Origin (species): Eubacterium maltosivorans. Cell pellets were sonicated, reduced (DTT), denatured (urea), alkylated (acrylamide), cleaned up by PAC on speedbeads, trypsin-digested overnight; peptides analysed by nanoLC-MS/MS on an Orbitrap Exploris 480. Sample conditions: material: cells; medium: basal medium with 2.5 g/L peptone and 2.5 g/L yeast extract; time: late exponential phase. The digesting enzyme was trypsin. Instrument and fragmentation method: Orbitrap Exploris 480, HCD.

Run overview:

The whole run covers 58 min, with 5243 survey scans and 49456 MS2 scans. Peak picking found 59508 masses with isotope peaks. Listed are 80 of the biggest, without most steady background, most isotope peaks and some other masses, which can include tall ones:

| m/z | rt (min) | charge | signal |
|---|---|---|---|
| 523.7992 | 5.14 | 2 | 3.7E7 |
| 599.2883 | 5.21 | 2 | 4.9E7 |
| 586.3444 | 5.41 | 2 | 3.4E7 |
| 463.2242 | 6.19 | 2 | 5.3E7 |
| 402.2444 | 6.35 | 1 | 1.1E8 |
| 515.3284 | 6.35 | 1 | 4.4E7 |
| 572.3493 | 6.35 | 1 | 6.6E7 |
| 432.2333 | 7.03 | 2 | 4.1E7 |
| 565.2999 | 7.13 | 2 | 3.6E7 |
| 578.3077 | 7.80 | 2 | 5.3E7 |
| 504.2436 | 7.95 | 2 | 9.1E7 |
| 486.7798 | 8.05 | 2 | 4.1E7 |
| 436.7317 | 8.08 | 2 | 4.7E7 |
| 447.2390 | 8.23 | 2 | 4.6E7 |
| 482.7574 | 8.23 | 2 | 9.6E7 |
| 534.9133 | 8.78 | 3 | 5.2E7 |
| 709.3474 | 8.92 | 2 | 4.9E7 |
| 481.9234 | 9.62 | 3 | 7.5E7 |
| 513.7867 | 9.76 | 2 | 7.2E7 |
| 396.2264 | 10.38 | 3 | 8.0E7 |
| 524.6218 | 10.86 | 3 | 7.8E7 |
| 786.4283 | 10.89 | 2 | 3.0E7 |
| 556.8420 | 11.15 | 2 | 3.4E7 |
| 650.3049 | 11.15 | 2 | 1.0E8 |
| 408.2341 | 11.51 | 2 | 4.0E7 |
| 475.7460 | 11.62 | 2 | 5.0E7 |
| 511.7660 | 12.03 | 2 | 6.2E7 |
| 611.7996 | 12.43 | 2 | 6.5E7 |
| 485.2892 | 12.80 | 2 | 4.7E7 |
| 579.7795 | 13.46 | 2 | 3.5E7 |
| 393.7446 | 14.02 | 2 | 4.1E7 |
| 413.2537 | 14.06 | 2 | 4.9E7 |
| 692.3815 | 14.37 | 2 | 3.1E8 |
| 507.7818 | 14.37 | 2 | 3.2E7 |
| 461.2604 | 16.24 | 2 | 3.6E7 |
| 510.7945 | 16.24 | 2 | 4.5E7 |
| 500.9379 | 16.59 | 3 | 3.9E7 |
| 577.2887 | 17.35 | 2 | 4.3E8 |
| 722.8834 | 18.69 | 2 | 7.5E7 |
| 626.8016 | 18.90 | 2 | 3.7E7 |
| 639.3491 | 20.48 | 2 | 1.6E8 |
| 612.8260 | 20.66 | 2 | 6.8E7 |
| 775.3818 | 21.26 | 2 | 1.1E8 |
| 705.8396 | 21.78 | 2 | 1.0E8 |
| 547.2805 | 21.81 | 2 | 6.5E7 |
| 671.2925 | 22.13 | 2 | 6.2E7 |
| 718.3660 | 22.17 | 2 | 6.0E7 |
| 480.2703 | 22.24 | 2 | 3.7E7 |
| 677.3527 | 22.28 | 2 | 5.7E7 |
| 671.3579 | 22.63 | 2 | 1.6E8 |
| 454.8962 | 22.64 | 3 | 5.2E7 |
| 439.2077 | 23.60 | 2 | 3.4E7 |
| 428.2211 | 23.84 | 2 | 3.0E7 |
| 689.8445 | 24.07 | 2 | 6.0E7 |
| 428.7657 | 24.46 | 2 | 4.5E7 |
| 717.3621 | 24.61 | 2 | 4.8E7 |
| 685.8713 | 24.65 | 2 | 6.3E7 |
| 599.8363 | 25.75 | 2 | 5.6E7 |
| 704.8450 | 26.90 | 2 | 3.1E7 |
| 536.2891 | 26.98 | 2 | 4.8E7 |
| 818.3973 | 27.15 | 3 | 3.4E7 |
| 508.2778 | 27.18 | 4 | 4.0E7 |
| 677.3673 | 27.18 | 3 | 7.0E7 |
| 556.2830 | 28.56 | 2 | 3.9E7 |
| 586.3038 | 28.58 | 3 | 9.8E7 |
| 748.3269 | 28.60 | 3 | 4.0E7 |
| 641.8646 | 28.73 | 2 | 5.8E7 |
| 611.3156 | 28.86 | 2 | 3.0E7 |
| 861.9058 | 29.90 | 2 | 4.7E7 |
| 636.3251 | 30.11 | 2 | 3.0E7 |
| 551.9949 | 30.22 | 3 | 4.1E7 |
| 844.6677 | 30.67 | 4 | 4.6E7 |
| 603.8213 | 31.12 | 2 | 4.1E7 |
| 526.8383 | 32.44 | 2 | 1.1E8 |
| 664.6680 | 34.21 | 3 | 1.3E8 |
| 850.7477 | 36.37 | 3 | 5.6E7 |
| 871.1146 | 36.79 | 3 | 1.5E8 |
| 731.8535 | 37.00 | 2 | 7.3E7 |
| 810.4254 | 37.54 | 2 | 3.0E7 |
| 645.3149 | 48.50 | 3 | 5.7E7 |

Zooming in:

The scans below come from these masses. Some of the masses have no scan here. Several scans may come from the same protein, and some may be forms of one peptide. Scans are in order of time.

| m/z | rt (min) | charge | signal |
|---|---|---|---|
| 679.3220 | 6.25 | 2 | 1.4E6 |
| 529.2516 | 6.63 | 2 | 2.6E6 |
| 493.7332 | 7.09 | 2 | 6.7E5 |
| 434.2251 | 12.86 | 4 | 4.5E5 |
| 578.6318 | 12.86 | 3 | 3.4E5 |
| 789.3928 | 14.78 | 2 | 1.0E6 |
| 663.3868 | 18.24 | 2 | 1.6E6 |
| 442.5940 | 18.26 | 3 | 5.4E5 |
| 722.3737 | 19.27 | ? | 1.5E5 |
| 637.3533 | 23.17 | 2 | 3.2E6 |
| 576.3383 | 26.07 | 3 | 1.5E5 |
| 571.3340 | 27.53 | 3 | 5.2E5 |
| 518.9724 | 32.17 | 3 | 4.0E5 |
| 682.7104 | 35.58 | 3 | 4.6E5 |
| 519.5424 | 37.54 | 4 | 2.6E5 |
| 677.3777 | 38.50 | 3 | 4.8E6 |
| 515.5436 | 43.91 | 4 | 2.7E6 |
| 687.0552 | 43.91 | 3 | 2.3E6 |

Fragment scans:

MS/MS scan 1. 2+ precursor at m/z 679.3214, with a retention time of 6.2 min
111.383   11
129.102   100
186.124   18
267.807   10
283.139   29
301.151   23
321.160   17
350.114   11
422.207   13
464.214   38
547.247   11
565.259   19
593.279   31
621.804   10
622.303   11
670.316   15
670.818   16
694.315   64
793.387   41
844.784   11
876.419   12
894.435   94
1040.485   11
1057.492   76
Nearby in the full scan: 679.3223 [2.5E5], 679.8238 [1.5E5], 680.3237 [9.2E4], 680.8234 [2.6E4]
Peptide matches:
1) DGKYTVTGNTC[Propionamide]K: 75%
Protein: DUF1667 domain-containing protein (CPZ25_007865, A0A4V1GLW9), if the peptide is right
Peak labels:
y1-H2O: 129.102
y8: 894.435
y9: 1057.492
y6: 694.315
y7: 793.387
b4: 464.214
b3-H2O: 283.139
b3: 301.151
b5: 565.259
int GK: 186.124
y2: 321.160
precursor-NH3 2+: 670.818
precursor-H2O 2+: 670.316
y3: 422.207
y8-H2O: 876.419
b5-H2O: 547.247
y11 2+ 13C: 622.303
y11 2+: 621.804

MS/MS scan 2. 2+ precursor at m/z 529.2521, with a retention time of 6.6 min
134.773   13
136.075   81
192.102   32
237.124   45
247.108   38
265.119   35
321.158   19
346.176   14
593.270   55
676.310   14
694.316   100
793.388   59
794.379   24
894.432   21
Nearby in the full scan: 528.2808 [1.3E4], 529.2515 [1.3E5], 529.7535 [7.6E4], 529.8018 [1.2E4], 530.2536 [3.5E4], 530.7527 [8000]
Peptide matches:
1) YTVTGNTC[Propionamide]K: 75%
Protein: DUF1667 domain-containing protein (CPZ25_007865, A0A4V1GLW9), if the peptide is right
Peak labels:
y6: 694.316
immonium Y: 136.075
y7: 793.388
y5: 593.270
a2: 237.124
b2-H2O: 247.108
b2: 265.119
y8: 894.432
y2: 321.158
b3-H2O: 346.176
y6-H2O: 676.310

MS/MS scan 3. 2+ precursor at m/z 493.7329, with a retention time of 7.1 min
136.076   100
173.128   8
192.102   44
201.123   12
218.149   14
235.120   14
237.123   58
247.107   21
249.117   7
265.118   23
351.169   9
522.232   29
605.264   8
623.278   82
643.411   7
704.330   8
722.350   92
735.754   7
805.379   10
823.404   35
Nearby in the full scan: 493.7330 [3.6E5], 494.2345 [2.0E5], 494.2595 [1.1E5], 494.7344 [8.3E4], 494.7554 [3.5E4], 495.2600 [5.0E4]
Peptide matches:
1) YTVTGNTCK: 99%
Protein: DUF1667 domain-containing protein (CPZ25_007865, A0A4V1GLW9)
Peak labels:
immonium Y: 136.076
y7: 722.350
y6: 623.278
a2: 237.123
y8: 823.404
y5: 522.232
b2: 265.118
b2-H2O: 247.107
int TV: 201.123
y8-H2O: 805.379
y3: 351.169
int TV-CO: 173.128
y6-H2O: 605.264
y7-H2O: 704.330

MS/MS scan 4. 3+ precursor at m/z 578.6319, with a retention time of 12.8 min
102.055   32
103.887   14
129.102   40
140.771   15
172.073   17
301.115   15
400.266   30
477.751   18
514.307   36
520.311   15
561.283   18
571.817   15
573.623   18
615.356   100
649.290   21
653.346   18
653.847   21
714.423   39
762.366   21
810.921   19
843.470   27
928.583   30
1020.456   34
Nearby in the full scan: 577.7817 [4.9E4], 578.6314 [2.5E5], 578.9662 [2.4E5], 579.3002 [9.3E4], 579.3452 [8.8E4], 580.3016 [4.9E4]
Peptide matches:
1) NGEKYGIEEVTNPKR: 99%
Protein: DUF1667 domain-containing protein (CPZ25_007865, A0A4V1GLW9)
Peak labels:
y5: 615.356
y6: 714.423
y4: 514.307
b9: 1020.456
immonium E: 102.055
y3: 400.266
y7: 843.470
b7: 762.366
b6: 649.290
y11 2+ 13C: 653.847
y11 2+: 653.346
y8-H2O 2+: 477.751
b2: 172.073
y10 2+: 571.817
b3: 301.115

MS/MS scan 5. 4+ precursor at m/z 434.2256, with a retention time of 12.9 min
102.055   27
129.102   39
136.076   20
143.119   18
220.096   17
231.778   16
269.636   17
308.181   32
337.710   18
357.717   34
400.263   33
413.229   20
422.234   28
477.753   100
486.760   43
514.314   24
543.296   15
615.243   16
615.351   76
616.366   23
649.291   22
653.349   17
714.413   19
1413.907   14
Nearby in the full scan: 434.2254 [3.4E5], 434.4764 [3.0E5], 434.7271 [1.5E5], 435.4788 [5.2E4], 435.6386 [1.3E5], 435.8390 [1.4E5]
Same neutral mass as scan 4, in a different charge state and at about the same time. The peaks in common include that scan's b6, y3, y4, y5, y6 and y11 2+.
Peptide matches:
1) NGEKYGIEEVTNPKR: 99%
Protein: DUF1667 domain-containing protein (CPZ25_007865, A0A4V1GLW9)
Peak labels:
y8-H2O 2+: 477.753
y5: 615.351
y8 2+: 486.760
y6 2+: 357.717
y3: 400.263
y5 2+: 308.181
y7 2+: 422.234
immonium E: 102.055
y4: 514.314
b6: 649.291
y7-H2O 2+: 413.229
immonium Y: 136.076
y6: 714.413
y11 2+: 653.349
y9 2+: 543.296

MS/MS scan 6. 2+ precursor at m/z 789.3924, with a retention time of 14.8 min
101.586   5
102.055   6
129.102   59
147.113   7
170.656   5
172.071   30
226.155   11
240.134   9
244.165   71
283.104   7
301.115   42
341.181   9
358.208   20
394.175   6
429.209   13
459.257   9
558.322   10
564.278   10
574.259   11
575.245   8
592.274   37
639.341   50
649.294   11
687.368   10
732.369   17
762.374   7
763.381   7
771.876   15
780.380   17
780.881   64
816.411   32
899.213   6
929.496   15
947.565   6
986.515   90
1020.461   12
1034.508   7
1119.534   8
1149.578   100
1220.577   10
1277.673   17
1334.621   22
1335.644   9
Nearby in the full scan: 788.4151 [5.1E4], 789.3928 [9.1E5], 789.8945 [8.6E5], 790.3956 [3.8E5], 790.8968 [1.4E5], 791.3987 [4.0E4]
Relative to scan 5, this peptide measures about 156.10 Da lighter. The peaks in common include that scan's b6. Moved by the same mass: that scan's y3 to 244.165 (y2 here), y4 to 358.208 (y3 here), y5 to 459.257 (y4 here), y6 to 558.322 (y5 here).
Peptide matches:
1) NGEKYGIEEVTNPK: 99%
Protein: DUF1667 domain-containing protein (CPZ25_007865, A0A4V1GLW9)
Peak labels:
y10: 1149.578
y9: 986.515
y2: 244.165
precursor-NH3 2+: 780.881
y1-H2O: 129.102
y11 2+: 639.341
b3: 301.115
b5: 592.274
y7: 816.411
b2: 172.071
b12: 1334.621
y3: 358.208
y13 2+: 732.369
y11: 1277.673
y8: 929.496
b4: 429.209
b9: 1020.461
b5-H2O: 574.259
b6: 649.294
y2-H2O: 226.155
y6: 687.368
a5: 564.278
y5: 558.322
b11: 1220.577
y4: 459.257
y3-NH3: 341.181
b10: 1119.534
b5-NH3: 575.245
b3-H2O: 283.104
y1: 147.113
b7: 762.374
immonium E: 102.055

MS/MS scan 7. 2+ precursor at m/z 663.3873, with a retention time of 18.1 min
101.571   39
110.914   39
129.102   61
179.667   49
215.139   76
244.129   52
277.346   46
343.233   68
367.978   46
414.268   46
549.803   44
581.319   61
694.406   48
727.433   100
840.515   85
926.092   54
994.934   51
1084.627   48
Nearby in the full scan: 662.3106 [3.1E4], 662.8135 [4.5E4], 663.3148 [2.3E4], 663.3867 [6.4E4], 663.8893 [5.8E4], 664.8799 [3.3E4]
Peptide matches:
1) EIDKIVVDAPVK: 90%
Protein: DUF1667 domain-containing protein (CPZ25_007865, A0A4V1GLW9)
Peak labels:
y7: 727.433
y8: 840.515
a2: 215.139
y3: 343.233
y1-H2O: 129.102
b5-H2O: 581.319
int DK: 244.129
y4: 414.268

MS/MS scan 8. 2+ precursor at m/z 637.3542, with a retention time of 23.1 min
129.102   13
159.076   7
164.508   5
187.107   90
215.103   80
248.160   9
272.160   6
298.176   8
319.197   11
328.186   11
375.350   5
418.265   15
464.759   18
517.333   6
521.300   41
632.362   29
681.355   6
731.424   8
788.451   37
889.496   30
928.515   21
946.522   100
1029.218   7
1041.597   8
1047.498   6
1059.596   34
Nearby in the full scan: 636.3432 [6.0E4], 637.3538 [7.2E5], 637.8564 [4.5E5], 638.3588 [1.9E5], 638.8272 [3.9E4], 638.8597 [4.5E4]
Peptide matches:
1) DVLGTGVDVVATK: 99%
Protein: DUF1667 domain-containing protein (CPZ25_007865, A0A4V1GLW9)
Peak labels:
y10: 946.522
a2: 187.107
b2: 215.103
y11-H2O 2+: 521.300
y8: 788.451
y11: 1059.596
y9: 889.496
y6: 632.362
y10-H2O: 928.515
y10-H2O 2+: 464.759
y4: 418.265
y1-H2O: 129.102
b3: 328.186
y3: 319.197
y2: 248.160
y7: 731.424
y11-H2O: 1041.597
int GT: 159.076
y5: 517.333
int LGT: 272.160

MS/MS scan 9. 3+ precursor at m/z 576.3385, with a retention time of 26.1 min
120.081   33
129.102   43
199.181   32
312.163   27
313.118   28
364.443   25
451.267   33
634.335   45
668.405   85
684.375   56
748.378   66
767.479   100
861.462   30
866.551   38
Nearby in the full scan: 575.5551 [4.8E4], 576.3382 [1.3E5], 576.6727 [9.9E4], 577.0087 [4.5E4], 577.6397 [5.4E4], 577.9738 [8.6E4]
Peptide matches:
1) RVIPTTVVINGALM[Oxidation]AR: 90%
Protein: DUF1667 domain-containing protein (CPZ25_007865, A0A4V1GLW9)
Peak labels:
b7: 767.479
b6: 668.405
y7: 748.378
y7-CH4SO: 684.375
y6: 634.335
b8: 866.551
b2-NH3 2+: 120.081
y8: 861.462

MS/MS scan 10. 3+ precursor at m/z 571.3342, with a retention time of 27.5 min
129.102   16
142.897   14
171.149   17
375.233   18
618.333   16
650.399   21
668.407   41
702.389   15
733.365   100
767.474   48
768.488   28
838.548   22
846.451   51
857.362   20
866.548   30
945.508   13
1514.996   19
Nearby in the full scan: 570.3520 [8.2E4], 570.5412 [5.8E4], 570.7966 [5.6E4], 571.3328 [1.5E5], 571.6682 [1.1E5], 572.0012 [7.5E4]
Against scan 9, the neutral mass is about 15.01 Da lighter. Shared peaks include that scan's b6, b7 and b8. Moved by the same mass: scan 9's y7 to 733.365, y8 to 846.451.
Peptide matches:
1) RVIPTTVVIN[Deamidated]GALMAR: 90%
Protein: DUF1667 domain-containing protein (CPZ25_007865, A0A4V1GLW9)
Peak labels:
y7: 733.365
y8: 846.451
b7: 767.474
b6: 668.407
b8: 866.548
a8: 838.548
b6-H2O: 650.399
b7-H2O 2+: 375.233
y6: 618.333
y9: 945.508

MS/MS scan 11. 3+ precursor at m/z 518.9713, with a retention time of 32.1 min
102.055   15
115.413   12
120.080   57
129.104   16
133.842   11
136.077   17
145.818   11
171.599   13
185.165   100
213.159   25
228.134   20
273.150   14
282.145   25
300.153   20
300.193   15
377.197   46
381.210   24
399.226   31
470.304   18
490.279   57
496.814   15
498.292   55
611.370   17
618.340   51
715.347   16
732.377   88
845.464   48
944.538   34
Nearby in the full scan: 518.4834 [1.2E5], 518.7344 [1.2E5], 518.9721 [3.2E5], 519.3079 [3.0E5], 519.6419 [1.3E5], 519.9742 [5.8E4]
Peptide matches:
1) VIPTTVVINGALMAR: 99%
Protein: DUF1667 domain-containing protein (CPZ25_007865, A0A4V1GLW9)
Peak labels:
a2: 185.165
y7: 732.377
y4: 490.279
int PTTVV: 498.292
y6: 618.340
y8: 845.464
y3: 377.197
y9: 944.538
int PTTV: 399.226
int PTT-H2O: 282.145
b2: 213.159
int PTT: 300.153
int IN: 228.134
b6: 611.370
y7-NH3: 715.347
int TVV: 300.193

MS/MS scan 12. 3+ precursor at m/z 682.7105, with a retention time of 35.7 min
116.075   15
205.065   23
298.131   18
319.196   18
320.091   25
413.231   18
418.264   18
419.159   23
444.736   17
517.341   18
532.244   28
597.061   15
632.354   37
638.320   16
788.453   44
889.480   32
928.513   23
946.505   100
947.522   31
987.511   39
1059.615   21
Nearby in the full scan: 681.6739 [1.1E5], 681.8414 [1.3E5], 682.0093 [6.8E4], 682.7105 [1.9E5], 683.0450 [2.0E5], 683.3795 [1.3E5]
Compared with scan 8, the neutral mass is about 772.42 Da heavier. Recurring here: that scan's y3, y4, y5, y6, y8, y10 and y11. Moved by the same mass: scan 8's b2 to 987.511 (b9 here).
Peptide matches:
1) M[Oxidation]GDVIIKDVLGTGVDVVATK: 99%
Protein: DUF1667 domain-containing protein (CPZ25_007865, A0A4V1GLW9)
Peak labels:
y10: 946.505
y8: 788.453
b9: 987.511
y6: 632.354
b5: 532.244
b3: 320.091
y10-H2O: 928.513
b4: 419.159
b2: 205.065
y11: 1059.615
y3: 319.196
y5: 517.341
y4: 418.264
b8 2+: 444.736

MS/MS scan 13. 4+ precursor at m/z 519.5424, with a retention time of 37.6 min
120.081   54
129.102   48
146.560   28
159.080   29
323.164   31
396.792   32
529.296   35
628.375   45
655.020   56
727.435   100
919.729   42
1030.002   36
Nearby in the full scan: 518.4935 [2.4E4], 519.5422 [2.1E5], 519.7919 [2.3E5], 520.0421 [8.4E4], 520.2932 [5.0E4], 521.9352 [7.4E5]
Peptide matches:
1) IFDVM[Oxidation]KEIDKIVVDAPVK: 60%
Protein: DUF1667 domain-containing protein (CPZ25_007865, A0A4V1GLW9), if the peptide is right
Peak labels:
y7: 727.435
immonium F: 120.081
y1-H2O: 129.102
y6: 628.375
y5: 529.296

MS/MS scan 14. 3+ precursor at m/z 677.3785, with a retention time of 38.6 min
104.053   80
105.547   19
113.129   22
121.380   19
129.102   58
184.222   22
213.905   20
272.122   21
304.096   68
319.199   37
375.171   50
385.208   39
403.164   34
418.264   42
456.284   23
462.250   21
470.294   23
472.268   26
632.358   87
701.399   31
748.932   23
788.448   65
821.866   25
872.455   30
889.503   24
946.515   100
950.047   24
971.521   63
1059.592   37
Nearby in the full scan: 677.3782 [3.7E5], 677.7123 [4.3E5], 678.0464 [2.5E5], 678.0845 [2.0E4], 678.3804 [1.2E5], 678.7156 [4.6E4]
Compared with scan 12, the neutral mass is about 16.00 Da lighter. Recurring here: scan 12's y3, y4, y6, y8, y10 and y11. Moved by the same mass: scan 12's b3 to 304.096, b4 to 403.164, b9 to 971.521.
Peptide matches:
1) MGDVIIKDVLGTGVDVVATK: 99%
Protein: DUF1667 domain-containing protein (CPZ25_007865, A0A4V1GLW9)
Peak labels:
y10: 946.515
y6: 632.358
immonium M: 104.053
b3: 304.096
y8: 788.448
b9: 971.521
y1-H2O: 129.102
a4: 375.171
y4: 418.264
int GDVI: 385.208
y3: 319.199
y11: 1059.592
b4: 403.164
y14 2+: 701.399
b8: 872.455
y9: 889.503
y19 2+: 950.047
int IIKD: 470.294
int IKDV: 456.284
y15-H2O 2+: 748.932
int GDV: 272.122

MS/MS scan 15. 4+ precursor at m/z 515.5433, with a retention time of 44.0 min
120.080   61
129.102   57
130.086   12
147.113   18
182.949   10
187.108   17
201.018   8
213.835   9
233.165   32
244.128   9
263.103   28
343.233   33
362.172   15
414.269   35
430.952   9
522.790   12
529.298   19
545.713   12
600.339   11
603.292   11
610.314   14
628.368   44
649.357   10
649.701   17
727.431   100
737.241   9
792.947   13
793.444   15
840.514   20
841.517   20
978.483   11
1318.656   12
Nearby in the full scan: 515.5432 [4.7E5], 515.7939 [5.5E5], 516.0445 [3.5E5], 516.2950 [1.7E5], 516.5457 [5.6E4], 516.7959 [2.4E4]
Compared with scan 7, this peptide measures about 733.38 Da heavier. Shared peaks include that scan's y3, y4, y7 and y8.
Peptide matches:
1) IFDVMKEIDKIVVDAPVK: 99%
Protein: DUF1667 domain-containing protein (CPZ25_007865, A0A4V1GLW9)
Peak labels:
y7: 727.431
immonium F: 120.080
y1-H2O: 129.102
y6: 628.368
y4: 414.269
y3: 343.233
a2: 233.165
int FD: 263.103
y8 13C: 841.517
y8: 840.514
y5: 529.298
y1: 147.113
int FDV: 362.172
y14 2+ 13C: 793.444
b10 2+: 610.314
y14 2+: 792.947
y1-NH3: 130.086
y16 3+: 600.339
y17 3+: 649.357
int DK: 244.128

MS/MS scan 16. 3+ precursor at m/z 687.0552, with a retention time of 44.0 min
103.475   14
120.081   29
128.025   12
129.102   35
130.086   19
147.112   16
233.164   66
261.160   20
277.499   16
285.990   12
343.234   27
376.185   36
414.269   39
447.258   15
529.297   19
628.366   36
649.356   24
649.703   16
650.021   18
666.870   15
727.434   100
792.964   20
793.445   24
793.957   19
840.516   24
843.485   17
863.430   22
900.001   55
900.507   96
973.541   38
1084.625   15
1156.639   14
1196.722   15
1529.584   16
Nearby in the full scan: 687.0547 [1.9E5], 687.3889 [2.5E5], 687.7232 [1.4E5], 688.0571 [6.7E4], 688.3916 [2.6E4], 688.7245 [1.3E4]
The same neutral mass as scan 15, in a different charge state and at about the same time. The peaks in common include scan 15's y3, y4, y5, y6, y7, y8, y14 2+ and y17 3+.
Peptide matches:
1) IFDVMKEIDKIVVDAPVK: 99%
Protein: DUF1667 domain-containing protein (CPZ25_007865, A0A4V1GLW9)
Peak labels:
y7: 727.434
y16 2+ 13C: 900.507
a2: 233.164
y16 2+: 900.001
y4: 414.269
y17 2+: 973.541
b3: 376.185
y6: 628.366
y1-H2O: 129.102
immonium F: 120.081
y3: 343.234
y8: 840.516
y17 3+: 649.356
b7: 863.430
y14 2+: 792.964
b2: 261.160
y5: 529.297
y1-NH3: 130.086
y1: 147.112
y11: 1196.722
b11 2+: 666.870

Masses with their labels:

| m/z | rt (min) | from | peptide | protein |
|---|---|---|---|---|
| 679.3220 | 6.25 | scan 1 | DGKYTVTGNTC[Propionamide]K (uncertain) | DUF1667 domain-containing protein (A0A4V1GLW9), if the peptide is right |
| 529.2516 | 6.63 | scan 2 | YTVTGNTC[Propionamide]K (uncertain) | DUF1667 domain-containing protein (A0A4V1GLW9), if the peptide is right |
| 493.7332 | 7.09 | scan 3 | YTVTGNTCK | DUF1667 domain-containing protein (A0A4V1GLW9) |
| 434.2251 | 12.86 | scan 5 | NGEKYGIEEVTNPKR | DUF1667 domain-containing protein (A0A4V1GLW9) |
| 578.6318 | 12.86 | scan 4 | NGEKYGIEEVTNPKR | DUF1667 domain-containing protein (A0A4V1GLW9) |
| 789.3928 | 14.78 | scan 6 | NGEKYGIEEVTNPK | DUF1667 domain-containing protein (A0A4V1GLW9) |
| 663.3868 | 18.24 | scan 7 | EIDKIVVDAPVK | DUF1667 domain-containing protein (A0A4V1GLW9) |
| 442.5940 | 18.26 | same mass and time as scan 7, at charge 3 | EIDKIVVDAPVK | DUF1667 domain-containing protein (A0A4V1GLW9) |
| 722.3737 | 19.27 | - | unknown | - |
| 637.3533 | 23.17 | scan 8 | DVLGTGVDVVATK | DUF1667 domain-containing protein (A0A4V1GLW9) |
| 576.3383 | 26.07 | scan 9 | RVIPTTVVINGALM[Oxidation]AR | DUF1667 domain-containing protein (A0A4V1GLW9) |
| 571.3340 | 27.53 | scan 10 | RVIPTTVVIN[Deamidated]GALMAR | DUF1667 domain-containing protein (A0A4V1GLW9) |
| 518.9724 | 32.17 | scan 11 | VIPTTVVINGALMAR | DUF1667 domain-containing protein (A0A4V1GLW9) |
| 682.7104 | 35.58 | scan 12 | M[Oxidation]GDVIIKDVLGTGVDVVATK | DUF1667 domain-containing protein (A0A4V1GLW9) |
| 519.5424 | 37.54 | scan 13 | IFDVM[Oxidation]KEIDKIVVDAPVK (uncertain) | DUF1667 domain-containing protein (A0A4V1GLW9), if the peptide is right |
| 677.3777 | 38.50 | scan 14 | MGDVIIKDVLGTGVDVVATK | DUF1667 domain-containing protein (A0A4V1GLW9) |
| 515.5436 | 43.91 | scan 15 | IFDVMKEIDKIVVDAPVK | DUF1667 domain-containing protein (A0A4V1GLW9) |
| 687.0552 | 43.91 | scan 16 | IFDVMKEIDKIVVDAPVK | DUF1667 domain-containing protein (A0A4V1GLW9) |

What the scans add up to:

- Scans 3, 4, 5, 6, 7, 8, 9, 10, 11, 12, 14, 15 and 16: 9 peptides of DUF1667 domain-containing protein (CPZ25_007865, A0A4V1GLW9). These scans cover residues 25-63 and 77-114 of its 119 residues. Scans 1, 2 and 13 may belong here too.